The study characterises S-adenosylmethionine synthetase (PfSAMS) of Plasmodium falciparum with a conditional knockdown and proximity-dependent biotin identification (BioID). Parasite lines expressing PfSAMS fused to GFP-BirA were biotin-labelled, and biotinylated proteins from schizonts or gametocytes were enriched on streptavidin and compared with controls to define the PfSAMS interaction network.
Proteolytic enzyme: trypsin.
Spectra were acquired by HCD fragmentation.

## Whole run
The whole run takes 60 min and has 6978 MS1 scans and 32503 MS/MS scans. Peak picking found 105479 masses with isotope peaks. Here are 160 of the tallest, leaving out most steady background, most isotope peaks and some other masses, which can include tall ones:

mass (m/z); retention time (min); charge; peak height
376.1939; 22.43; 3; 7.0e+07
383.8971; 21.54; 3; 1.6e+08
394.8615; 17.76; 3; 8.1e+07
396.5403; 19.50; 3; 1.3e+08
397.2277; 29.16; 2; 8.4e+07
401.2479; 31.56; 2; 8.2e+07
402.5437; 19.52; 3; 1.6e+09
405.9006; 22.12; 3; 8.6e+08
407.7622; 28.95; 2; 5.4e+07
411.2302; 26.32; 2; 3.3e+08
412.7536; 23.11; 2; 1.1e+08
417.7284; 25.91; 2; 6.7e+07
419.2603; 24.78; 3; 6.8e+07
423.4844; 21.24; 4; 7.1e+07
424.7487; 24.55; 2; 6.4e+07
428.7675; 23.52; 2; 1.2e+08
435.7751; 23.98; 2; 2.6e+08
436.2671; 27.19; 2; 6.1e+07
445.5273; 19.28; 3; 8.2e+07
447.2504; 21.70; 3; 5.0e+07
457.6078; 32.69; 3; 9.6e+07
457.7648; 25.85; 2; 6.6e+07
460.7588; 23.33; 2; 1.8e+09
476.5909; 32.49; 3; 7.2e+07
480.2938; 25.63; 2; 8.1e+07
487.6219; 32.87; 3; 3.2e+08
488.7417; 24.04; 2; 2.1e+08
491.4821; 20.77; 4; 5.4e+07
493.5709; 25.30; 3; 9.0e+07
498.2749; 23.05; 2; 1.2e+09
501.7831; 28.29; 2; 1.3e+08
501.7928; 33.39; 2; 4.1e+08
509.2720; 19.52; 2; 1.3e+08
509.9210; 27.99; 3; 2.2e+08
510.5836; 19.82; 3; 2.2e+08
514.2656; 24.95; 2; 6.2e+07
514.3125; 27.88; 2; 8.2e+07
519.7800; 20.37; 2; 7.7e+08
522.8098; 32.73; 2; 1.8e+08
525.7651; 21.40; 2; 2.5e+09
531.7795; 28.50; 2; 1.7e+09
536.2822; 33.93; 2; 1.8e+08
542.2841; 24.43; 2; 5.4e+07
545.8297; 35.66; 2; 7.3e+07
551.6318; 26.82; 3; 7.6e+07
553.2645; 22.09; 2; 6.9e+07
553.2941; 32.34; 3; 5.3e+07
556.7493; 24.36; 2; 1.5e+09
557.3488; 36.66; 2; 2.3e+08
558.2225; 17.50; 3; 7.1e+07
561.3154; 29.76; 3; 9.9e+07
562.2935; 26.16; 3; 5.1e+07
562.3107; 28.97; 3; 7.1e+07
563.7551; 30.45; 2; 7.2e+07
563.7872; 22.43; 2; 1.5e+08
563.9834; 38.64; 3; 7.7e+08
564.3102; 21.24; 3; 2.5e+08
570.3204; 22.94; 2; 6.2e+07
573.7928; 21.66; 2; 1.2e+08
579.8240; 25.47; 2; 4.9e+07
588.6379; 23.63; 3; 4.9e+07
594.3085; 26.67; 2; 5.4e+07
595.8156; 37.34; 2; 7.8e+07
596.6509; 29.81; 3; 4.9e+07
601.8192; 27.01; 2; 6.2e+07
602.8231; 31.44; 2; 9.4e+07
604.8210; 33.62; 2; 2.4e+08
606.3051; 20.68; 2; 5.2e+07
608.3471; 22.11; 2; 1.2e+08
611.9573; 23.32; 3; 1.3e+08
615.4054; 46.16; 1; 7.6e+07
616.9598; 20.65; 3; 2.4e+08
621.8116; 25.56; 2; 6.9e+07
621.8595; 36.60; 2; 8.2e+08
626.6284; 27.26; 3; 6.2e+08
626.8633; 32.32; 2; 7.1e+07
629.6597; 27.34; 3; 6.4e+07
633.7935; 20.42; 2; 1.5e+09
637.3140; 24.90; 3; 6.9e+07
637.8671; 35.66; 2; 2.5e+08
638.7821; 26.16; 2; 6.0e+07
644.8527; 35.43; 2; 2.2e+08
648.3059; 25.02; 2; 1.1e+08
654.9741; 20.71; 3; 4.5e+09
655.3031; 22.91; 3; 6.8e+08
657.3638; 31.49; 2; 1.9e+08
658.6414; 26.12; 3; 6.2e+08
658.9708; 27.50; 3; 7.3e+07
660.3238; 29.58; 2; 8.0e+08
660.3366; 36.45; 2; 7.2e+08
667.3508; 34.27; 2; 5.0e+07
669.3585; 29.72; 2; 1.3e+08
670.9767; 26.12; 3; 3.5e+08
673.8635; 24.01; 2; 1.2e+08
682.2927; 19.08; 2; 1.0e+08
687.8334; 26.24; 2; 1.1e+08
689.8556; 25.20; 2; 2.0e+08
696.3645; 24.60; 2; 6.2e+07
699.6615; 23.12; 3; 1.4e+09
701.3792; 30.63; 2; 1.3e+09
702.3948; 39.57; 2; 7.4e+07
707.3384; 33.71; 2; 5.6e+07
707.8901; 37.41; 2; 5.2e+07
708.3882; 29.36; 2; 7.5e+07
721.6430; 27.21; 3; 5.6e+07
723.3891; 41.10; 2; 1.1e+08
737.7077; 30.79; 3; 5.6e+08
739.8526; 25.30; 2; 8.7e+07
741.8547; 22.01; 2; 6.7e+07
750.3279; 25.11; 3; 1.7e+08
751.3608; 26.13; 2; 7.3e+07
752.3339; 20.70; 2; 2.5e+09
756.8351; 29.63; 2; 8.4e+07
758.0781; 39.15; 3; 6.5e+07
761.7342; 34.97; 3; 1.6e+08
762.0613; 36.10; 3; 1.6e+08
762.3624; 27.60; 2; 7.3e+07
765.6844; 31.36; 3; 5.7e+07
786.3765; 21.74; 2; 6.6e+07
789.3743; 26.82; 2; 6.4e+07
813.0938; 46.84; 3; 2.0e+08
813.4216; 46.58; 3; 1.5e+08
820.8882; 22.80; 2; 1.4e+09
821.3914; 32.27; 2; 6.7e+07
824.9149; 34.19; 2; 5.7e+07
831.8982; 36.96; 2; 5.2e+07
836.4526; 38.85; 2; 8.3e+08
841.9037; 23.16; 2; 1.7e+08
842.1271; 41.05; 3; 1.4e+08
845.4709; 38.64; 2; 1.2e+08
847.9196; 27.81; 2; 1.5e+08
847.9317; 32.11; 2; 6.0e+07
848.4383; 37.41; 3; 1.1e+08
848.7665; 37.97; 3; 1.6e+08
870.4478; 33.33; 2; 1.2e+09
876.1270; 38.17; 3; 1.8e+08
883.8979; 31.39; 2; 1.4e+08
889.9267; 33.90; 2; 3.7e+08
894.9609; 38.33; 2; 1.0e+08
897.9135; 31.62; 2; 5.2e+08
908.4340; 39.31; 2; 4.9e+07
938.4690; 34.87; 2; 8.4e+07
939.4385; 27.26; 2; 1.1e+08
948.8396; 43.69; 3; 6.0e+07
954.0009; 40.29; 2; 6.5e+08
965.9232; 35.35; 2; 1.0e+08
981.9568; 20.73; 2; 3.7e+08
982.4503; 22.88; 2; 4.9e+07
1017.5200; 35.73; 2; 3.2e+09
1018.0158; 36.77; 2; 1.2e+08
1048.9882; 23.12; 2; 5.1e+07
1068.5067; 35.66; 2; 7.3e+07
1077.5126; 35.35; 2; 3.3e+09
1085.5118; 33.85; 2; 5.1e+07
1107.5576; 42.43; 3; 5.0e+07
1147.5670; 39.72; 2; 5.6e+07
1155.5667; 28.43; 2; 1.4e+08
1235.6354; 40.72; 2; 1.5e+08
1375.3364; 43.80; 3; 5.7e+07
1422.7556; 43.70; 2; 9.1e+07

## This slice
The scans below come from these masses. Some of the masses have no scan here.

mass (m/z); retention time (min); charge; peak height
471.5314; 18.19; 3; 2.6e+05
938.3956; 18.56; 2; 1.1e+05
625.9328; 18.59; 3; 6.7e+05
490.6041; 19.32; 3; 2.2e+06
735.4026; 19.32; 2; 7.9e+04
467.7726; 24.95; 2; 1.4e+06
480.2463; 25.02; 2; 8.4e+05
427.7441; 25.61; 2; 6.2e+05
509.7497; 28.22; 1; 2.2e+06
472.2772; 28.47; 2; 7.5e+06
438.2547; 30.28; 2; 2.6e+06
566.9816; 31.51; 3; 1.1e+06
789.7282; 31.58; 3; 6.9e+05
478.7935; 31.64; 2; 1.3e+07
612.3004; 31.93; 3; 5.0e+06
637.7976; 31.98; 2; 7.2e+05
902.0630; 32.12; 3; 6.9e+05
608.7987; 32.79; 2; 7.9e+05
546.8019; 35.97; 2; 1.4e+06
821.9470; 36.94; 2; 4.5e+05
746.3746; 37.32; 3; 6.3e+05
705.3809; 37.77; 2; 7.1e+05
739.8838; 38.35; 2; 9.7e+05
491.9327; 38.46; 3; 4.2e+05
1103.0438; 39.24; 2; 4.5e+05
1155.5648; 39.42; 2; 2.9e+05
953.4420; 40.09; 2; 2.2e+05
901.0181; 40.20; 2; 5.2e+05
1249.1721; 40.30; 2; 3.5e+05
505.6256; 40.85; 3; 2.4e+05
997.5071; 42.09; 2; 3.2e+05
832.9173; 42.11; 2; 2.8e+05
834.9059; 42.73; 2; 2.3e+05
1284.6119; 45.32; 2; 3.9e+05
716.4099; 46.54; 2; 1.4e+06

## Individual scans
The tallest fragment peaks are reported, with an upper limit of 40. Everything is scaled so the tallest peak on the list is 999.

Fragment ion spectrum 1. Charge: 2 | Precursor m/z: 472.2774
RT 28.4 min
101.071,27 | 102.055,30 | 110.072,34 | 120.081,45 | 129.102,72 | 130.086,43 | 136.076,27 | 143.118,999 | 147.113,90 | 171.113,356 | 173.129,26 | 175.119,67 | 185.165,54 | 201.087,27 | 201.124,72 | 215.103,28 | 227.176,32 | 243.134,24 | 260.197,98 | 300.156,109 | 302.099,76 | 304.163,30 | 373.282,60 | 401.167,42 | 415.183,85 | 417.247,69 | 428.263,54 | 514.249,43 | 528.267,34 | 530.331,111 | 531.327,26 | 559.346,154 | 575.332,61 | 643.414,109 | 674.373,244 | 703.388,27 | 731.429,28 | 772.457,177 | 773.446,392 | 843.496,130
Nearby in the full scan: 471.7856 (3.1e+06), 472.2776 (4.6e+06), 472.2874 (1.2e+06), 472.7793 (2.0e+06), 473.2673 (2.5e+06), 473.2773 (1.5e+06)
ID: GIVDGELLK, confident
Peak assignments: 147.113 [y1], 260.197 [y2], 373.282 [y3], 559.346 [y5], 674.373 [y6], 773.446 [y7], 171.113 [b2], 129.102 [y1-H2O], 130.086 [y1-NH3], 143.118 [a2], 215.103 [internal VD], 227.176 [internal LL], 243.134 [internal EL], 300.156 [internal GEL], 302.099 [internal DGE], 401.167 [internal VDGE], 415.183 [internal DGEL], 102.055 [E immonium]

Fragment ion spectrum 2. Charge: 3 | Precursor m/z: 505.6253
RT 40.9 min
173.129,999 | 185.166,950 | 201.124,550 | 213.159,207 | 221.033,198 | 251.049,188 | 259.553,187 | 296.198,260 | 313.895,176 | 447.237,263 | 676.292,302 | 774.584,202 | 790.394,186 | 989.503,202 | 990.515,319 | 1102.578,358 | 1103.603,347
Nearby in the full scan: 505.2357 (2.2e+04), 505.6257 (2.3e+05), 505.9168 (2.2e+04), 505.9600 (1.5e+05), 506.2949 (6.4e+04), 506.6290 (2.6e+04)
ID: VISILSLLNDHYK, probable
Peak assignments: 447.237 [y3], 676.292 [y5], 989.503 [y8], 1102.578 [y9], 213.159 [b2], 185.166 [a2]

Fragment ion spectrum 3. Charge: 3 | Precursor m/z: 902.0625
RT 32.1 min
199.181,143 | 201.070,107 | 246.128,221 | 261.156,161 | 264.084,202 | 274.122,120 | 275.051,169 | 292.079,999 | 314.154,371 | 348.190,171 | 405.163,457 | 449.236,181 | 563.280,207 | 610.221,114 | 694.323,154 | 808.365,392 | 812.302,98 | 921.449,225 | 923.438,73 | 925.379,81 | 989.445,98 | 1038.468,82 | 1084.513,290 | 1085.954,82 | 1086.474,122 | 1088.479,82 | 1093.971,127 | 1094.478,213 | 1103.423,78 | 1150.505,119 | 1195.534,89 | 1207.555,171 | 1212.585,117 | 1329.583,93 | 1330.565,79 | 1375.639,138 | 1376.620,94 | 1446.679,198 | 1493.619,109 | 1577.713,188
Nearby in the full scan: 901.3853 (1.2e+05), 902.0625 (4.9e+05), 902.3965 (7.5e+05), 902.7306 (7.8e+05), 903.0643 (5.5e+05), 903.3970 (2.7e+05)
ID: MC(cam)LINNDEHMAYQYLNMNTSNK, confident
Peak assignments: 261.156 [y2], 348.190 [y3], 449.236 [y4], 563.280 [y5], 694.323 [y6], 808.365 [y7], 921.449 [y8], 1084.513 [y9], 1212.585 [y10], 1375.639 [y11], 1446.679 [y12], 1577.713 [y13], 1093.971 [y18++], 1150.505 [y19++], 292.079 [b2], 405.163 [b3], 1195.534 [y10-NH3], 264.084 [a2], 246.128 [internal C(cam)L-CO], 274.122 [internal C(cam)L], 1094.478 [y18++ isotope]

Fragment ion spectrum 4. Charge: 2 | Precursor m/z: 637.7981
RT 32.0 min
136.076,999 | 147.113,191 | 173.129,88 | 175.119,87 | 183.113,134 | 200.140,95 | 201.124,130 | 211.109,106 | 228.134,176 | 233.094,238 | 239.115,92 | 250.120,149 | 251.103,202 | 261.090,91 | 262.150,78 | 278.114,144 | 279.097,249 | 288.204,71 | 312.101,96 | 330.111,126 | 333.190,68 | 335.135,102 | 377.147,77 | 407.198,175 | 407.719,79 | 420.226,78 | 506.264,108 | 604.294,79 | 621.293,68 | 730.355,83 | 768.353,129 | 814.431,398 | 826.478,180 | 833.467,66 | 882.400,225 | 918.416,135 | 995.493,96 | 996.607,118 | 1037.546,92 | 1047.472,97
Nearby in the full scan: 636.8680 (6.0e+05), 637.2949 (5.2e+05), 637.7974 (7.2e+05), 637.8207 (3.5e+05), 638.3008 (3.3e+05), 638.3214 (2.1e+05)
ID: LNEGMFYSWK, confident
Peak assignments: 147.113 [y1], 333.190 [y2], 420.226 [y3], 730.355 [y5], 918.416 [y7], 1047.472 [y8], 228.134 [b2], 211.109 [b2-NH3], 200.140 [a2], 136.076 [Y immonium]

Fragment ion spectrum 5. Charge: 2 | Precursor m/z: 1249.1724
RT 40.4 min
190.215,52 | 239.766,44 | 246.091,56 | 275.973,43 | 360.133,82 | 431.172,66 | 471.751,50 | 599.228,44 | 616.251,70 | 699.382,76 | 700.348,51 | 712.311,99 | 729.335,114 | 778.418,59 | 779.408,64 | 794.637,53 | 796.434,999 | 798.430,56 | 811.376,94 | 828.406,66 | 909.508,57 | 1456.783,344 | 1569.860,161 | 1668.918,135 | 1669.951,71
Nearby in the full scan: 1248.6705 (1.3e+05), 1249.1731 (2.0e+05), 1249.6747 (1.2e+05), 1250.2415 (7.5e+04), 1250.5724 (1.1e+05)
ID: NMNAGQLVVLPLYSSLPPAQQQK as its M+1 isotope, confident
Peak assignments: 699.382 [y6], 796.434 [y7], 909.508 [y8], 1456.783 [y13], 1569.860 [y14], 1668.918 [y15], 246.091 [b2], 360.133 [b3], 431.172 [b4], 616.251 [b6], 729.335 [b7], 828.406 [b8], 779.408 [y7-NH3], 599.228 [b6-NH3], 712.311 [b7-NH3], 811.376 [b8-NH3]

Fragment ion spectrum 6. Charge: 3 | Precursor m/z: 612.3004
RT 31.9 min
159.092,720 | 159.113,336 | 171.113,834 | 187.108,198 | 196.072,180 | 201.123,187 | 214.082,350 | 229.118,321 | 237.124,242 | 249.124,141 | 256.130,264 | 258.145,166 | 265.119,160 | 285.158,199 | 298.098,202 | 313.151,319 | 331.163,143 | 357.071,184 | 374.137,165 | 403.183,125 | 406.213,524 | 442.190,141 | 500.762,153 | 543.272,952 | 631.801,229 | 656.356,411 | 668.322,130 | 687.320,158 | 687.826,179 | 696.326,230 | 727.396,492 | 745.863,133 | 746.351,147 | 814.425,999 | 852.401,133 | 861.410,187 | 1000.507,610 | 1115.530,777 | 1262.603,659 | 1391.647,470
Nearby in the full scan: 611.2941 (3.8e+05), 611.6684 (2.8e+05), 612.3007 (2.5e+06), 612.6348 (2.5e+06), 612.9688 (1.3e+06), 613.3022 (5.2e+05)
ID: IGSSVEFDWSAIHC(cam)VK, confident
Peak assignments: 406.213 [y3], 543.272 [y4], 656.356 [y5], 727.396 [y6], 814.425 [y7], 1000.507 [y8], 500.762 [y8++], 1115.530 [y9], 1262.603 [y10], 631.801 [y10++], 1391.647 [y11], 696.326 [y11++], 745.863 [y12++], 861.410 [y15++], 171.113 [b2], 258.145 [b3], 687.320 [y11-H2O++], 852.401 [y15-H2O++], 159.113 [internal SV-CO], 187.108 [internal SV], 201.123 [internal VE-CO], 229.118 [internal VE], 298.098 [internal HC(cam)], 331.163 [internal GSSV], 403.183 [internal SSVE], 159.092 [W immonium], 687.826 [y11-H2O++ isotope]

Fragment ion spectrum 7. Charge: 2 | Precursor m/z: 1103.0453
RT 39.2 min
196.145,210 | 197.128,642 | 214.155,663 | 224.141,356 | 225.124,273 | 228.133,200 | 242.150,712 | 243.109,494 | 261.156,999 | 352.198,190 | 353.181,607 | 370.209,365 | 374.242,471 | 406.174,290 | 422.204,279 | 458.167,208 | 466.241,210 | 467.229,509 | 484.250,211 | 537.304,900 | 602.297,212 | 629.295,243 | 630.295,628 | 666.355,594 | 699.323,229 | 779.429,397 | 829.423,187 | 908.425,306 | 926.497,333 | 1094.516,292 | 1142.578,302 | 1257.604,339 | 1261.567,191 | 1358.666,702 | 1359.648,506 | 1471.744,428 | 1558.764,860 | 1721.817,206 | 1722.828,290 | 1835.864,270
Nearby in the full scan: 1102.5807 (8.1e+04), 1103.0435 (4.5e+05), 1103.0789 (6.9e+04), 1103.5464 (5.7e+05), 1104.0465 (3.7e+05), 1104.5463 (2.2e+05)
ID: QLQNYSLTDTDFLEYINK, confident
Peak assignments: 261.156 [y2], 374.242 [y3], 537.304 [y4], 666.355 [y5], 779.429 [y6], 926.497 [y7], 1142.578 [y9], 1257.604 [y10], 629.295 [y10++], 1358.666 [y11], 1471.744 [y12], 1558.764 [y13], 1721.817 [y14], 1835.864 [y15], 242.150 [b2], 370.209 [b3], 484.250 [b4], 224.141 [b2-H2O], 225.124 [b2-NH3], 352.198 [b3-H2O], 353.181 [b3-NH3], 466.241 [b4-H2O], 467.229 [b4-NH3], 630.295 [b5-NH3], 829.423 [b7-H2O], 1261.567 [b11-H2O], 214.155 [a2], 1094.516 [precursor-NH3++], 228.133 [internal IN], 243.109 [internal QN], 406.174 [internal QNY], 1722.828 [y14 isotope]

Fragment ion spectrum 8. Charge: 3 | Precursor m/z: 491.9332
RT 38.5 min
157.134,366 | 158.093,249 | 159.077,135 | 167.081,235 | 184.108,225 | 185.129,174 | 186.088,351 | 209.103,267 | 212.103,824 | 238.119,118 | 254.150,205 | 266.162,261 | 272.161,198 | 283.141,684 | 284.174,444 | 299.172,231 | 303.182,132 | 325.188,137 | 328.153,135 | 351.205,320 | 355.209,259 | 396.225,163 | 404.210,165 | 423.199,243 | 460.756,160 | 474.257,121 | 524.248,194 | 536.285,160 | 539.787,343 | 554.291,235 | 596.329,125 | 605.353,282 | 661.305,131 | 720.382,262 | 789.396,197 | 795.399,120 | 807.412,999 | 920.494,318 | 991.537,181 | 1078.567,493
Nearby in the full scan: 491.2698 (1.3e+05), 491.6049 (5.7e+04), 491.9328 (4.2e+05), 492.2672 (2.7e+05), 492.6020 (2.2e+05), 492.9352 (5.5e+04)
ID: no reliable match

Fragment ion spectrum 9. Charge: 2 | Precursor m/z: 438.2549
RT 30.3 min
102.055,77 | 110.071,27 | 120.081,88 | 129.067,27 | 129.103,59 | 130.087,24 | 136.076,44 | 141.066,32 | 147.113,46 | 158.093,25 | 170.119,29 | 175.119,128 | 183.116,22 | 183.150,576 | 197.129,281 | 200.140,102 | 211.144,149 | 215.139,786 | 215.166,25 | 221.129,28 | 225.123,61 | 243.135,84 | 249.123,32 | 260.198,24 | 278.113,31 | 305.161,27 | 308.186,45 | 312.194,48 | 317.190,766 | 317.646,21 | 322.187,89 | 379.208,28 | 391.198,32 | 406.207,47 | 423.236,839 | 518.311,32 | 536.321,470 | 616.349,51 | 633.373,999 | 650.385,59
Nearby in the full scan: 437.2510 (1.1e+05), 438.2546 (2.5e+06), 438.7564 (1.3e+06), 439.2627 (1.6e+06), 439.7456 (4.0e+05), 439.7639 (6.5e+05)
ID: ELPITFR, confident
Peak assignments: 175.119 [y1], 322.187 [y2], 423.236 [y3], 536.321 [y4], 633.373 [y5], 317.190 [y5++], 243.135 [b2], 158.093 [y1-NH3], 305.161 [y2-NH3], 406.207 [y3-NH3], 518.311 [y4-H2O], 616.349 [y5-NH3], 308.186 [y5-H2O++], 225.123 [b2-H2O], 102.055 [a1], 215.139 [a2], 312.194 [a3], 183.150 [internal LP-CO], 211.144 [internal LP], 221.129 [internal TF-CO], 249.123 [internal TF], 120.081 [F immonium]

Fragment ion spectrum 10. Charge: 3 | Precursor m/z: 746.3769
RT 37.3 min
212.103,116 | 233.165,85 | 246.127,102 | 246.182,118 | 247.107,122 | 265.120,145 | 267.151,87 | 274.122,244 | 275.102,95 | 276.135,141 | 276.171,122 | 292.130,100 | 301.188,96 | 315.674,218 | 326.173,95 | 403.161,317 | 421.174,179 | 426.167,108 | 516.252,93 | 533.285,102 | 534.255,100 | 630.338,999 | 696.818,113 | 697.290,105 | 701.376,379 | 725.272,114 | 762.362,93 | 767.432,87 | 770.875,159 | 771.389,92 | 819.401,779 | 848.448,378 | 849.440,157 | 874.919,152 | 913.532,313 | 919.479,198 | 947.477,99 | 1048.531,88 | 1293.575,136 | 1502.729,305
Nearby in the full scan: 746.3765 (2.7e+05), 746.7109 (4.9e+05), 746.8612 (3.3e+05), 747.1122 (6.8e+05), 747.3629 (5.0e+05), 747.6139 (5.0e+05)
ID: IC(cam)SVFKPLDEEAFAPFNPR, probable
Peak assignments: 533.285 [y4], 630.338 [y5], 315.674 [y5++], 701.376 [y6], 848.448 [y7], 919.479 [y8], 1048.531 [y9], 1502.729 [y13], 274.122 [b2], 516.252 [y4-NH3], 246.127 [a2], 212.103 [internal NP], 276.171 [internal FK], 326.173 [internal PLD]

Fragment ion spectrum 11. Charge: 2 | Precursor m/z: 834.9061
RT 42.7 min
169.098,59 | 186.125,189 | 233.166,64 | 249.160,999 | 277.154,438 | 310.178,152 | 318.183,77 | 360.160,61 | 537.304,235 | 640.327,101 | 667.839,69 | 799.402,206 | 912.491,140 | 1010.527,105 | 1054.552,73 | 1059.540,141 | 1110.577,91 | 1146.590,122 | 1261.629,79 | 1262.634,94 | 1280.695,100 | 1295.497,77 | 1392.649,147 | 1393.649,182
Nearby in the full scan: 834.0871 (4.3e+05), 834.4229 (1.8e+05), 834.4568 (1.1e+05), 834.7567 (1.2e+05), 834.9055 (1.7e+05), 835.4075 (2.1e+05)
ID: YLMDSFIFDNIYK, confident
Peak assignments: 310.178 [y2], 537.304 [y4], 799.402 [y6], 912.491 [y7], 1059.540 [y8], 1146.590 [y9], 1261.629 [y10], 1392.649 [y11], 277.154 [b2], 249.160 [a2], 360.160 [internal LMD], 1262.634 [y10 isotope], 1393.649 [y11 isotope]

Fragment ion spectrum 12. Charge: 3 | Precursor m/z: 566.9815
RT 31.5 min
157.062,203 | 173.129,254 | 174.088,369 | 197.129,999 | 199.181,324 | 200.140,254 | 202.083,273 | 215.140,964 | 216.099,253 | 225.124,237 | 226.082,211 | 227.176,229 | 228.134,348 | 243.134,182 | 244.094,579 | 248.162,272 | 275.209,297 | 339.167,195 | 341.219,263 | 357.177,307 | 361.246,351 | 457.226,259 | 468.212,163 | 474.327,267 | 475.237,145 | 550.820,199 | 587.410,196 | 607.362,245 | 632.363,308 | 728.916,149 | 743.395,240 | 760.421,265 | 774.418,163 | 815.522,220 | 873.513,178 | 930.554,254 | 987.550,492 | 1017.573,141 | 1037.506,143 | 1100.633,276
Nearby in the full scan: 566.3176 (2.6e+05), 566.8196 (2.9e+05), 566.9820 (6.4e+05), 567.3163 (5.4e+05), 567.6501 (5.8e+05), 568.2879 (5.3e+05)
ID: EINELLNIQLEDKK, confident
Peak assignments: 275.209 [y2], 632.363 [y5], 760.421 [y6], 873.513 [y7], 987.550 [y8], 1100.633 [y9], 550.820 [y9++], 607.362 [y10++], 243.134 [b2], 357.177 [b3], 743.395 [y6-NH3], 225.124 [b2-H2O], 339.167 [b3-H2O], 468.212 [b4-H2O], 215.140 [a2], 199.181 [internal LL-CO], 200.140 [internal IN-CO], 216.099 [internal NE-CO], 226.082 [internal NE-H2O], 227.176 [internal LL], 228.134 [internal IN], 244.094 [internal NE], 341.219 [internal LLN]

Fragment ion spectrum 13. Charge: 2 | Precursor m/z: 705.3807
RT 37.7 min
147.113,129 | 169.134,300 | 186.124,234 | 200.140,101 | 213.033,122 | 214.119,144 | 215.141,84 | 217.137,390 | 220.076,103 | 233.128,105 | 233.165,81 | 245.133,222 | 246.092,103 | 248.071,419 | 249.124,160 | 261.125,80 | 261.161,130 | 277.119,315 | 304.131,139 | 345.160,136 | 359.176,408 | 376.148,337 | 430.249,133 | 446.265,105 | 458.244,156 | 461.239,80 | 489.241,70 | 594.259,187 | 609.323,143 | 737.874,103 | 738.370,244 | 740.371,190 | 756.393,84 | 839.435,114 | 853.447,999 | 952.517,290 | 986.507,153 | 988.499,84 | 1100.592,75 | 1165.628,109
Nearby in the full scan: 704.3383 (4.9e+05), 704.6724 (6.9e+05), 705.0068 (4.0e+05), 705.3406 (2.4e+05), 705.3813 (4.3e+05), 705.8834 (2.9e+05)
ID: LMNVVPFYGELK, confident
Peak assignments: 147.113 [y1], 446.265 [y4], 609.323 [y5], 756.393 [y6], 853.447 [y7], 952.517 [y8], 1165.628 [y10], 245.133 [b2], 359.176 [b3], 458.244 [b4], 217.137 [a2], 430.249 [a4], 186.124 [internal NV-CO], 214.119 [internal NV], 246.092 [internal MN], 345.160 [internal MNV], 594.259 [internal PFYGE]

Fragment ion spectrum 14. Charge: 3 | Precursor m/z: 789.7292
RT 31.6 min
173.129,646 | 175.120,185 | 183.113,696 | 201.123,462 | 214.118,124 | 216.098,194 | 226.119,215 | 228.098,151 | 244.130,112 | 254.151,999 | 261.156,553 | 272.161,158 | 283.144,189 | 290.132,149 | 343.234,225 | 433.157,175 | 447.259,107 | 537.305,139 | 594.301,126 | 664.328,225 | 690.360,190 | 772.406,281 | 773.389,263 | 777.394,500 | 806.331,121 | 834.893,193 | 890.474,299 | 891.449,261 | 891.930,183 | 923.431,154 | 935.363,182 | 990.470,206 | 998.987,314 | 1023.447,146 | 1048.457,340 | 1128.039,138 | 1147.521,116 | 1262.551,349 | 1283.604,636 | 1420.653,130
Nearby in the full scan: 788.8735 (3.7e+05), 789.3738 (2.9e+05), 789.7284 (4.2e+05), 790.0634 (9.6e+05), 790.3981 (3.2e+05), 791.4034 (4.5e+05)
ID: LSAVNTITFHPC(cam)ISSSDYINK, probable
Peak assignments: 261.156 [y2], 537.305 [y4], 1283.604 [y11], 1420.653 [y12], 834.893 [y14++], 998.987 [y17++], 201.123 [b2], 272.161 [b3], 244.130 [y2-NH3], 990.470 [y17-NH3++], 183.113 [b2-H2O], 254.151 [b3-H2O], 173.129 [a2], 214.118 [internal VN], 216.098 [internal NT]

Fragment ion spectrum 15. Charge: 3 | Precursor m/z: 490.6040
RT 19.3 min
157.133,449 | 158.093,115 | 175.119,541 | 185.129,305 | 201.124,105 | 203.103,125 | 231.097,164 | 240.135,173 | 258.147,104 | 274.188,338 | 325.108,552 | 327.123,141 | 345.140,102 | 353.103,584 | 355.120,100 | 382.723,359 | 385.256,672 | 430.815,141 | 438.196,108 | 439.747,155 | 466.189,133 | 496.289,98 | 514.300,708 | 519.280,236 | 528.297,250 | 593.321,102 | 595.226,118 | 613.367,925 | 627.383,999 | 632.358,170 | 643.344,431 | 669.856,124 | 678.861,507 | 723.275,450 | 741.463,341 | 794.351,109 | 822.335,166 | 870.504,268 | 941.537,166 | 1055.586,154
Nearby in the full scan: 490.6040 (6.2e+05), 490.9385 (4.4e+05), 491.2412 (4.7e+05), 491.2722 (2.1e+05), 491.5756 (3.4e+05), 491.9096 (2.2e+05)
ID: IATENAEKPIEVR, confident
Peak assignments: 175.119 [y1], 274.188 [y2], 613.367 [y5], 741.463 [y6], 870.504 [y7], 941.537 [y8], 1055.586 [y9], 528.297 [y9++], 643.344 [y11++], 678.861 [y12++], 185.129 [b2], 158.093 [y1-NH3], 669.856 [y12-H2O++], 157.133 [a2], 203.103 [internal TE-CO], 231.097 [internal TE], 240.135 [internal EK-H2O], 258.147 [internal EK], 345.140 [internal TEN]

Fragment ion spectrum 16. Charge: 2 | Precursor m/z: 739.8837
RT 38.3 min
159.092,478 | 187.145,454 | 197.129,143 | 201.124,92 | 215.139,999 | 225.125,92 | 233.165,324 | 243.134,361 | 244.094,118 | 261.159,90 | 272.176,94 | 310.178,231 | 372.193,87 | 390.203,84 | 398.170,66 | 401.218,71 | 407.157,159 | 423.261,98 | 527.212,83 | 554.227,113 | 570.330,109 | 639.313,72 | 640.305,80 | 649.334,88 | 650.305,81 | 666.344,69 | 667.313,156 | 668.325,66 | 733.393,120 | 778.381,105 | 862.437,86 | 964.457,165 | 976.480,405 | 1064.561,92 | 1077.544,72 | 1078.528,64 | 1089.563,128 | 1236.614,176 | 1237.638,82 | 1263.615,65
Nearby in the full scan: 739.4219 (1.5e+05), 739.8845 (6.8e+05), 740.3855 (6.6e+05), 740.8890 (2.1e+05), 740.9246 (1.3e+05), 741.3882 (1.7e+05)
ID: EIFINEYFIYK, confident
Peak assignments: 310.178 [y2], 423.261 [y3], 570.330 [y4], 733.393 [y5], 862.437 [y6], 976.480 [y7], 1089.563 [y8], 243.134 [b2], 390.203 [b3], 225.125 [b2-H2O], 372.193 [b3-H2O], 215.139 [a2], 233.165 [internal IF-CO], 244.094 [internal NE], 261.159 [internal IF], 407.157 [internal NEY], 554.227 [internal NEYF]

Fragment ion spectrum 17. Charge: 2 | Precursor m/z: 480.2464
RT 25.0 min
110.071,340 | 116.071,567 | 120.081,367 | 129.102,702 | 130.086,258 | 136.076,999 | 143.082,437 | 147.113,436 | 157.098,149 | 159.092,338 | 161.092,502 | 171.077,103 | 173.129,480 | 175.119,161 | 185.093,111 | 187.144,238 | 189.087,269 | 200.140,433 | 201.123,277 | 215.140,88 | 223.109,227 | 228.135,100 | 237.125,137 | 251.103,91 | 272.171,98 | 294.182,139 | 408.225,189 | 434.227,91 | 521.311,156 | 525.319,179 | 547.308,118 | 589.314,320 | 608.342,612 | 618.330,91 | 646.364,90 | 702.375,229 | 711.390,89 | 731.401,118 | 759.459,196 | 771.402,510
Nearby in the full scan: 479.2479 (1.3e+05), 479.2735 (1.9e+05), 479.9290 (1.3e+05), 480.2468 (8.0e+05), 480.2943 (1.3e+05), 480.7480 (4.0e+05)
ID: STYSLNFK, confident
Peak assignments: 147.113 [y1], 294.182 [y2], 408.225 [y3], 521.311 [y4], 608.342 [y5], 771.402 [y6], 189.087 [b2], 129.102 [y1-H2O], 130.086 [y1-NH3], 171.077 [b2-H2O], 161.092 [a2], 173.129 [internal SL-CO], 200.140 [internal LN-CO], 201.123 [internal SL], 223.109 [internal YS-CO], 228.135 [internal LN], 251.103 [internal YS], 120.081 [F immonium], 136.076 [Y immonium]

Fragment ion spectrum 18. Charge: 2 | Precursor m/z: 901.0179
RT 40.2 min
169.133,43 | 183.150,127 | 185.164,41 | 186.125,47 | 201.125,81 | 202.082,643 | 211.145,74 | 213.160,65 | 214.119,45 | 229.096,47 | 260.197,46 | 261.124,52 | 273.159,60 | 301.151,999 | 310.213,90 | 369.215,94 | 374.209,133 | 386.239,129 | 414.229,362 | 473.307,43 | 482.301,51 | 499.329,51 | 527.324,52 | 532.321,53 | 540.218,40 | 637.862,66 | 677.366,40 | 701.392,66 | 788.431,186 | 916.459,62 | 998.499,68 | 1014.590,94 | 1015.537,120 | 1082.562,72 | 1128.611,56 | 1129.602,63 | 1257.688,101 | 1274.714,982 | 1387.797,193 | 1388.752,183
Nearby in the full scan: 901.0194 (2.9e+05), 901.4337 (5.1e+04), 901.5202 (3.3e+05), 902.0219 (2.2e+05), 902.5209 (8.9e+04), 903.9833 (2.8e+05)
ID: SNVILPYLLSNNNVIK, confident
Peak assignments: 260.197 [y2], 473.307 [y4], 701.392 [y6], 788.431 [y7], 1014.590 [y9], 1274.714 [y11], 637.862 [y11++], 1387.797 [y12], 202.082 [b2], 301.151 [b3], 414.229 [b4], 527.324 [b5], 1257.688 [y11-NH3], 273.159 [a3], 386.239 [a4], 183.150 [internal LP-CO], 185.164 [internal VI-CO], 186.125 [internal NV-CO], 201.125 [internal LS], 211.145 [internal LP], 213.160 [internal VI], 214.119 [internal NV], 229.096 [internal NN], 261.124 [internal PY], 374.209 [internal LPY]

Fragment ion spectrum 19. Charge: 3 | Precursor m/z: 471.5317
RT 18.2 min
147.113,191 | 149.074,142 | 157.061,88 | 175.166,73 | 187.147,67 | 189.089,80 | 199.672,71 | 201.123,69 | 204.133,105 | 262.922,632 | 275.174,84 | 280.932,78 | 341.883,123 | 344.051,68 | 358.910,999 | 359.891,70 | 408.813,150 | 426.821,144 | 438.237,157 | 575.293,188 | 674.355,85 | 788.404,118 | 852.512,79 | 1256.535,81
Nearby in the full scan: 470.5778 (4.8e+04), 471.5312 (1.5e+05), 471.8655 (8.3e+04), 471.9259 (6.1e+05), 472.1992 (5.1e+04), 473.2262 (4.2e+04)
ID: MC(cam)SDMNVHYAGK, confident
Peak assignments: 147.113 [y1], 204.133 [y2], 275.174 [y3], 438.237 [y4], 575.293 [y5], 674.355 [y6], 788.404 [y7]

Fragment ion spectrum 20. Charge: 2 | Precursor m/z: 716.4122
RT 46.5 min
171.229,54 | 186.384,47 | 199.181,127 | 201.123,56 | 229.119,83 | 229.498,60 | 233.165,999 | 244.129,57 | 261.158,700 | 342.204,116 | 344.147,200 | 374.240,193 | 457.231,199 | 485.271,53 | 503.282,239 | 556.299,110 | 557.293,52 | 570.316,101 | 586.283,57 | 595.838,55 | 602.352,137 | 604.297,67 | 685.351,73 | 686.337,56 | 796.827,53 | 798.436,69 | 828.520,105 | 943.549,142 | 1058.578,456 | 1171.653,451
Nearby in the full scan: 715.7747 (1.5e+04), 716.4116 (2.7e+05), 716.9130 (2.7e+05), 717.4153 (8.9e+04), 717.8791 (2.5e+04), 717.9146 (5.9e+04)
ID: FLIDDILVELNK, confident
Peak assignments: 503.282 [y4], 602.352 [y5], 828.520 [y7], 943.549 [y8], 261.158 [b2], 374.240 [b3], 604.297 [b5], 1058.578 [b9], 1171.653 [b10], 244.129 [y2-NH3], 485.271 [y4-H2O], 586.283 [b5-H2O], 233.165 [a2], 201.123 [internal ID-CO], 229.119 [internal ID], 342.204 [internal LID], 344.147 [internal IDD], 457.231 [internal LIDD]

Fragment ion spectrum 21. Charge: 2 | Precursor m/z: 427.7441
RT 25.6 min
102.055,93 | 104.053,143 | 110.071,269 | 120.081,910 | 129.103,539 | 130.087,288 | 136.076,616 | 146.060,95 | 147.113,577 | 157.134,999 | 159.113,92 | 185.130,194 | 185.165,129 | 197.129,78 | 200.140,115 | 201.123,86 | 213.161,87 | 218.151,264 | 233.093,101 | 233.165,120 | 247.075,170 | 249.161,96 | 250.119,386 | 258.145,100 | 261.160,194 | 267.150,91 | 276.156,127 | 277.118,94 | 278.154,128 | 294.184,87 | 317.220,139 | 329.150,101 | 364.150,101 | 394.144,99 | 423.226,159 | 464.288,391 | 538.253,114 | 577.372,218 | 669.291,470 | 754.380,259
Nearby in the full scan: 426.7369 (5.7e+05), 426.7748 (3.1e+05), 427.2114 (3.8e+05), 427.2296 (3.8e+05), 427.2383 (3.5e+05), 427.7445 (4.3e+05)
ID: NYIFVAK, probable
Peak assignments: 147.113 [y1], 218.151 [y2], 317.220 [y3], 464.288 [y4], 577.372 [y5], 129.103 [y1-H2O], 130.087 [y1-NH3], 200.140 [y2-H2O], 201.123 [y2-NH3], 250.119 [a2], 233.165 [internal IF-CO], 261.160 [internal IF], 120.081 [F immonium], 136.076 [Y immonium]

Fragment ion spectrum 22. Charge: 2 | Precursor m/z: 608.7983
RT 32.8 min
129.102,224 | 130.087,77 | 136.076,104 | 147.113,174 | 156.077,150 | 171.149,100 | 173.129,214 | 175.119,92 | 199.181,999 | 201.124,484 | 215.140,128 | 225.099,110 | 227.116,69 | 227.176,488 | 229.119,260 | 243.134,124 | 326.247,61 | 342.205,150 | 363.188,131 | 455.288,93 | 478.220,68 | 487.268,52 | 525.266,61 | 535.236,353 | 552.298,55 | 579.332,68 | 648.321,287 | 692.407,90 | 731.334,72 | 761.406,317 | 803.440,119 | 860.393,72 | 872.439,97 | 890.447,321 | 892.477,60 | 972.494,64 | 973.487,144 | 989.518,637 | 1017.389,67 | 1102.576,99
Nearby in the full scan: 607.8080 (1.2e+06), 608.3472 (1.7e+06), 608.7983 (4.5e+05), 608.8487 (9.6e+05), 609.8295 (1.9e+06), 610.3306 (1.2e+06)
ID: DLTDDAVIFAH, likely
Peak assignments: 156.077 [y1], 227.116 [y2], 487.268 [y4], 229.119 [b2], 201.124 [a2]

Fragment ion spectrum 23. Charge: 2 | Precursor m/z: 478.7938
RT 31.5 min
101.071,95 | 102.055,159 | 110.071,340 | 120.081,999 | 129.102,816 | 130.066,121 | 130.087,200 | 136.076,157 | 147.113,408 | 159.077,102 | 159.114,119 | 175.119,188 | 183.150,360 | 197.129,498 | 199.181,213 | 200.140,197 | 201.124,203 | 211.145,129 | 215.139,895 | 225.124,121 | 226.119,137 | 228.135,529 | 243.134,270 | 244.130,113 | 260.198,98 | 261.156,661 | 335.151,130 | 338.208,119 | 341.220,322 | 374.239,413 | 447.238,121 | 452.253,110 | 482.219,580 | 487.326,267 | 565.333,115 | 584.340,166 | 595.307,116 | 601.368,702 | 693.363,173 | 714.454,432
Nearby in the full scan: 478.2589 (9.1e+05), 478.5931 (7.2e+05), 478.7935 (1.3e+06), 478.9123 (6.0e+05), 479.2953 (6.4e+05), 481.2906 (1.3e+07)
ID: ELINLLNK, confident
Peak assignments: 147.113 [y1], 261.156 [y2], 374.239 [y3], 487.326 [y4], 601.368 [y5], 714.454 [y6], 243.134 [b2], 129.102 [y1-H2O], 130.087 [y1-NH3], 244.130 [y2-NH3], 584.340 [y5-NH3], 225.124 [b2-H2O], 338.208 [b3-H2O], 452.253 [b4-H2O], 565.333 [b5-H2O], 102.055 [a1], 215.139 [a2], 200.140 [internal IN-CO], 228.135 [internal IN], 341.220 [internal LIN]

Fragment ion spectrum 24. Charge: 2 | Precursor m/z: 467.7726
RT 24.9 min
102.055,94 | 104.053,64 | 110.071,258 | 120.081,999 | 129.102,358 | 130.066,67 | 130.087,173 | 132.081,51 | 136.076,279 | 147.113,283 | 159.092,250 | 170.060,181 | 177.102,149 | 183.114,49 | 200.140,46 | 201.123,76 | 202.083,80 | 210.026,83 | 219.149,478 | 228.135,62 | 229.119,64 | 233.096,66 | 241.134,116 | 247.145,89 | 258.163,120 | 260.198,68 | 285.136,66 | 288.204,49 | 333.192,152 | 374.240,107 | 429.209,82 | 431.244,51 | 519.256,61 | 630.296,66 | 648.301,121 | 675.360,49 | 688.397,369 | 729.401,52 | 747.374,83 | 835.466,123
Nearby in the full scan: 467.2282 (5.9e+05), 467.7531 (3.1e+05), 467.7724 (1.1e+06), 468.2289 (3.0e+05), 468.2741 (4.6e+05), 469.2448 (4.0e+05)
ID: VFSNINIK, confident
Peak assignments: 147.113 [y1], 260.198 [y2], 374.240 [y3], 688.397 [y6], 835.466 [y7], 247.145 [b2], 129.102 [y1-H2O], 130.087 [y1-NH3], 219.149 [a2], 200.140 [internal NI-CO], 202.083 [internal SN], 228.135 [internal NI], 429.209 [internal SNIN], 120.081 [F immonium]

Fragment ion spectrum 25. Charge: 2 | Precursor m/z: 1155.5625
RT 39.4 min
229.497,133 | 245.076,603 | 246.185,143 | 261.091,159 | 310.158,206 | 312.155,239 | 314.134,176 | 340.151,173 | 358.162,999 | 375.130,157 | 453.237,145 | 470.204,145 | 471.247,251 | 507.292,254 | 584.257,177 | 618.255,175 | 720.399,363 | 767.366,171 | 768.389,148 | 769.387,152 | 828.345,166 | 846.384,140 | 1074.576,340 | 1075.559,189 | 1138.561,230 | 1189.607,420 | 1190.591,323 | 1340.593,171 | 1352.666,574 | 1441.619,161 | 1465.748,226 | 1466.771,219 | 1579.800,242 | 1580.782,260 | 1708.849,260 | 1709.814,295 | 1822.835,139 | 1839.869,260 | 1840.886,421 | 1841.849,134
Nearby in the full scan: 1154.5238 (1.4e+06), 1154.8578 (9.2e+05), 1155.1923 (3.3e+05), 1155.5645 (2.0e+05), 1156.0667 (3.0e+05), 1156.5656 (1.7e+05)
ID: EDIIMENLYDK(bio)NVNFVK, probable
Peak assignments: 246.185 [y2], 507.292 [y4], 720.399 [y6], 1074.576 [y7], 1189.607 [y8], 1352.666 [y9], 1465.748 [y10], 1579.800 [y11], 1708.849 [y12], 1839.869 [y13], 245.076 [b2], 358.162 [b3], 471.247 [b4], 1822.835 [y13-NH3], 340.151 [b3-H2O], 453.237 [b4-H2O], 828.345 [b7-NH3], 261.091 [internal ME], 470.204 [internal DK(bio)], 1840.886 [y13 isotope]

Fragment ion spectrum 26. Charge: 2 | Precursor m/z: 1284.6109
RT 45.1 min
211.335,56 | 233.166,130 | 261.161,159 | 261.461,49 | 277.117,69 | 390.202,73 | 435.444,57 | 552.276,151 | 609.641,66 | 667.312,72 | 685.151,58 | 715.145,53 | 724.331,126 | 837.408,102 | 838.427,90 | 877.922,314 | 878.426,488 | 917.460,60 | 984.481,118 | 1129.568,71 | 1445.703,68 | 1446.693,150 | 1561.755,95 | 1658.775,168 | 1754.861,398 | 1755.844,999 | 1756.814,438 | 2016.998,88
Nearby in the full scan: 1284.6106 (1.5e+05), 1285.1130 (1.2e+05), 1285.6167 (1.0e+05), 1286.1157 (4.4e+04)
ID: LFEYGGFPPDANYLFLGDYVDR, probable
Peak assignments: 552.276 [y4], 724.331 [y6], 837.408 [y7], 984.481 [y8], 1445.703 [y12], 1754.861 [y15], 877.922 [y15++], 261.161 [b2], 390.202 [b3], 667.312 [b6], 233.166 [a2], 878.426 [y15++ isotope]

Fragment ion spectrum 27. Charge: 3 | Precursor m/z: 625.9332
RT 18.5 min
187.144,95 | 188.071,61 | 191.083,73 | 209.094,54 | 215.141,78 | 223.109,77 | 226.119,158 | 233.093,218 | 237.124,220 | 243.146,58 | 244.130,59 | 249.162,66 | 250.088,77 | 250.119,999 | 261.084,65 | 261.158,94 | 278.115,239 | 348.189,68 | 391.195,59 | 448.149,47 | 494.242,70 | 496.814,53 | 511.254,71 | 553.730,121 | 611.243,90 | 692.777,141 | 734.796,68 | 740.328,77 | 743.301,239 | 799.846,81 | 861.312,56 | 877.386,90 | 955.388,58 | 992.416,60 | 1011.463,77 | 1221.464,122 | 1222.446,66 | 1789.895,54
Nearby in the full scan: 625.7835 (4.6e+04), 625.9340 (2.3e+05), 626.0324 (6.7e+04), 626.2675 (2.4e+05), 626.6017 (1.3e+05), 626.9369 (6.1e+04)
ID: NYITYDNDHDNYSNK, confident
Peak assignments: 261.158 [y2], 348.189 [y3], 511.254 [y4], 740.328 [y6], 877.386 [y7], 992.416 [y8], 553.730 [y9++], 1221.464 [y10], 611.243 [y10++], 692.777 [y11++], 743.301 [y12++], 799.846 [y13++], 278.115 [b2], 391.195 [b3], 243.146 [y2-H2O], 244.130 [y2-NH3], 734.796 [y12-NH3++], 261.084 [b2-NH3], 250.119 [a2], 187.144 [internal IT-CO], 215.141 [internal IT]

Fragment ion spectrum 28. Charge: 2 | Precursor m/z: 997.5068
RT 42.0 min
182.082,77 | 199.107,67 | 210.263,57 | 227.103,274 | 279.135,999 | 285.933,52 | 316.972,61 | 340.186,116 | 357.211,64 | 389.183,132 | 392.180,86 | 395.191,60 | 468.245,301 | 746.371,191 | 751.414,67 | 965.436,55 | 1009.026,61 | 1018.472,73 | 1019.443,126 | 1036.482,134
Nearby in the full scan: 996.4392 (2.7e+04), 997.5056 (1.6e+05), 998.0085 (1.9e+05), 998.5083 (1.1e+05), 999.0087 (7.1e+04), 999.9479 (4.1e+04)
ID: IYDMTINNALVPEIQPY, probable
Peak assignments: 182.082 [y1], 279.135 [y2], 746.371 [y6], 392.180 [b3], 965.436 [b8], 1036.482 [b9], 389.183 [y3-H2O], 1018.472 [b9-H2O], 1019.443 [b9-NH3], 199.107 [internal PE-CO], 227.103 [internal PE], 340.186 [internal PEI], 468.245 [internal PEIQ]

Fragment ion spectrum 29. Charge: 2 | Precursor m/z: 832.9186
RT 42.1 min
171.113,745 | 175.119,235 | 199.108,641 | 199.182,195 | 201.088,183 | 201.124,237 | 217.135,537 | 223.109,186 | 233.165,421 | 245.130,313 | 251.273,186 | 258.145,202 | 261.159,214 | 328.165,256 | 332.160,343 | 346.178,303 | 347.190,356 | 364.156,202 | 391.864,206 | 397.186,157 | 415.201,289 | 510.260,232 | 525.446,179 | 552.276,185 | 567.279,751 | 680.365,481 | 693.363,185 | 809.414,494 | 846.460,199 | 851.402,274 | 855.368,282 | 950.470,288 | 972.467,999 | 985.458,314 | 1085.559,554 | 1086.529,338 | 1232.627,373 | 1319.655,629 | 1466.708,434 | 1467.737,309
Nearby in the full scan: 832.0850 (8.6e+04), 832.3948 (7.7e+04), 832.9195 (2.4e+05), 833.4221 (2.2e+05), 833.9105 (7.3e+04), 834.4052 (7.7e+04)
ID: TPFSFLYEIGYAEK, confident
Peak assignments: 347.190 [y3], 510.260 [y4], 567.279 [y5], 680.365 [y6], 809.414 [y7], 972.467 [y8], 1085.559 [y9], 1232.627 [y10], 1319.655 [y11], 1466.708 [y12], 199.108 [b2], 346.178 [b3], 693.363 [b6], 985.458 [b8], 258.145 [y2-H2O], 328.165 [b3-H2O], 415.201 [b4-H2O], 171.113 [a2], 201.088 [internal AE], 217.135 [internal PF-CO], 233.165 [internal FL-CO], 245.130 [internal PF], 261.159 [internal FL], 332.160 [internal PFS]

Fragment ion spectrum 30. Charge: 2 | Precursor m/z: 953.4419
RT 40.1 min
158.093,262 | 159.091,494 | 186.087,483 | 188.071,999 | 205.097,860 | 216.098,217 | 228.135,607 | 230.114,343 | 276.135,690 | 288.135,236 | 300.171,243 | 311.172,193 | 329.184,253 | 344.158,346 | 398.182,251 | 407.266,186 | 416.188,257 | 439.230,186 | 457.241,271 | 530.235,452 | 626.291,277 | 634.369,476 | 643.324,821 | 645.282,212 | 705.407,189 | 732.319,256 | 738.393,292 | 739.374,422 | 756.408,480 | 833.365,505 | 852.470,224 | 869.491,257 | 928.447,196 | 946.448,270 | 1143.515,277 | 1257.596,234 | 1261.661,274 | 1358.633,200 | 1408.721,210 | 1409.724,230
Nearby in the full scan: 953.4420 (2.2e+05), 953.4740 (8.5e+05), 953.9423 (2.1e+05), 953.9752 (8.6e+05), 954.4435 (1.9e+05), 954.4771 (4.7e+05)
ID: GTFDQTIDNNFDMFLK, possible
Peak assignments: 407.266 [y3], 1143.515 [y9], 288.135 [b3-H2O]

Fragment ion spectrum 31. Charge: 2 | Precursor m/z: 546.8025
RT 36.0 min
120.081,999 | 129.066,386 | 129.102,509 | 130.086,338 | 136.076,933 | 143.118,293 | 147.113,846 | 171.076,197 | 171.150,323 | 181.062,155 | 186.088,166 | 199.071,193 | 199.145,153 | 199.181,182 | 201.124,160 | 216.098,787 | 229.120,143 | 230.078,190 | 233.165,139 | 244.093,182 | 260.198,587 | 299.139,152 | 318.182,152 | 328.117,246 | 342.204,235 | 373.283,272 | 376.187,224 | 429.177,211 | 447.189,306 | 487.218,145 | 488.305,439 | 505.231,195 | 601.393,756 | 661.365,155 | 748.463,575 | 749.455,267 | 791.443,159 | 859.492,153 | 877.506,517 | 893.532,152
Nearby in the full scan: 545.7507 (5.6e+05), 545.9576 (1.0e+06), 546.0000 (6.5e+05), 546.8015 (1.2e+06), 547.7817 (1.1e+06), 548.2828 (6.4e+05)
ID: TNEFLDILK, confident
Peak assignments: 147.113 [y1], 260.198 [y2], 373.283 [y3], 488.305 [y4], 601.393 [y5], 748.463 [y6], 877.506 [y7], 216.098 [b2], 129.102 [y1-H2O], 130.086 [y1-NH3], 859.492 [y7-H2O], 199.071 [b2-NH3], 328.117 [b3-NH3], 201.124 [internal LD-CO], 229.120 [internal LD], 244.093 [internal NE], 342.204 [internal LDI], 376.187 [internal FLD], 505.231 [internal EFLD], 120.081 [F immonium]

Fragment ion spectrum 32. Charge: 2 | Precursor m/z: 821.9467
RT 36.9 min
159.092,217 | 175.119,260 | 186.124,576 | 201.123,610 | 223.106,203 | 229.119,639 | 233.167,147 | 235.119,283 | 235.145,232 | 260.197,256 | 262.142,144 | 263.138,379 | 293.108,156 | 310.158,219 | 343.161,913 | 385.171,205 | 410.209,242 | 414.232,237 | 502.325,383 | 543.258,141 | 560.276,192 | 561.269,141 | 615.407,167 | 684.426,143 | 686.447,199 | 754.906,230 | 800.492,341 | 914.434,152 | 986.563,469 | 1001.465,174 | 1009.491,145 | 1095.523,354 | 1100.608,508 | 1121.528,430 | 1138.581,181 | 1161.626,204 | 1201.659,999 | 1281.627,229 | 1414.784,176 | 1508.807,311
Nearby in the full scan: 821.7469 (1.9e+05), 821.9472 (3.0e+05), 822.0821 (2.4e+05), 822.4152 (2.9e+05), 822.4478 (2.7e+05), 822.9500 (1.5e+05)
ID: VENVTNWNAIEILK, confident
Peak assignments: 260.197 [y2], 502.325 [y4], 615.407 [y5], 686.447 [y6], 800.492 [y7], 986.563 [y8], 1100.608 [y9], 1201.659 [y10], 1414.784 [y12], 229.119 [b2], 343.161 [b3], 201.123 [a2], 159.092 [W immonium]

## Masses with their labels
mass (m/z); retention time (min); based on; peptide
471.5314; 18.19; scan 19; MC(cam)SDMNVHYAGK
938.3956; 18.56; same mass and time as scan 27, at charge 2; NYITYDNDHDNYSNK
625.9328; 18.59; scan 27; NYITYDNDHDNYSNK
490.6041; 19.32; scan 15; IATENAEKPIEVR
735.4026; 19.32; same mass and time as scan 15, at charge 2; IATENAEKPIEVR
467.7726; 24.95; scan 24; VFSNINIK
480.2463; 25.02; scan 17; STYSLNFK
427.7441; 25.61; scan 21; NYIFVAK
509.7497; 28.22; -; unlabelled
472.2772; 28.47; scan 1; GIVDGELLK
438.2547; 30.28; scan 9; ELPITFR
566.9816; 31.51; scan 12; EINELLNIQLEDKK
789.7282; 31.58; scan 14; LSAVNTITFHPC(cam)ISSSDYINK
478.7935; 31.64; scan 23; ELINLLNK
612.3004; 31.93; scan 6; IGSSVEFDWSAIHC(cam)VK
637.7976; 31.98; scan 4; LNEGMFYSWK
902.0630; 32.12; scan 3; MC(cam)LINNDEHMAYQYLNMNTSNK
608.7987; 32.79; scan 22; DLTDDAVIFAH (uncertain)
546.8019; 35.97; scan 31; TNEFLDILK
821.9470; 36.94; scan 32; VENVTNWNAIEILK
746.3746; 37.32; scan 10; IC(cam)SVFKPLDEEAFAPFNPR
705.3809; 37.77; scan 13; LMNVVPFYGELK
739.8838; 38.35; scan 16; EIFINEYFIYK
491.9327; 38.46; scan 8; unlabelled
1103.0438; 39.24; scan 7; QLQNYSLTDTDFLEYINK
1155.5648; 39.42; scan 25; EDIIMENLYDK(bio)NVNFVK
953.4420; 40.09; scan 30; GTFDQTIDNNFDMFLK (uncertain)
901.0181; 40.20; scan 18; SNVILPYLLSNNNVIK
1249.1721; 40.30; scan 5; NMNAGQLVVLPLYSSLPPAQQQK as its M+1 isotope
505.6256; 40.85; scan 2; VISILSLLNDHYK
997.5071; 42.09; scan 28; IYDMTINNALVPEIQPY
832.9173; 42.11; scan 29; TPFSFLYEIGYAEK
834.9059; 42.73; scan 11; YLMDSFIFDNIYK
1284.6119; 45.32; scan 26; LFEYGGFPPDANYLFLGDYVDR
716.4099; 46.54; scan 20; FLIDDILVELNK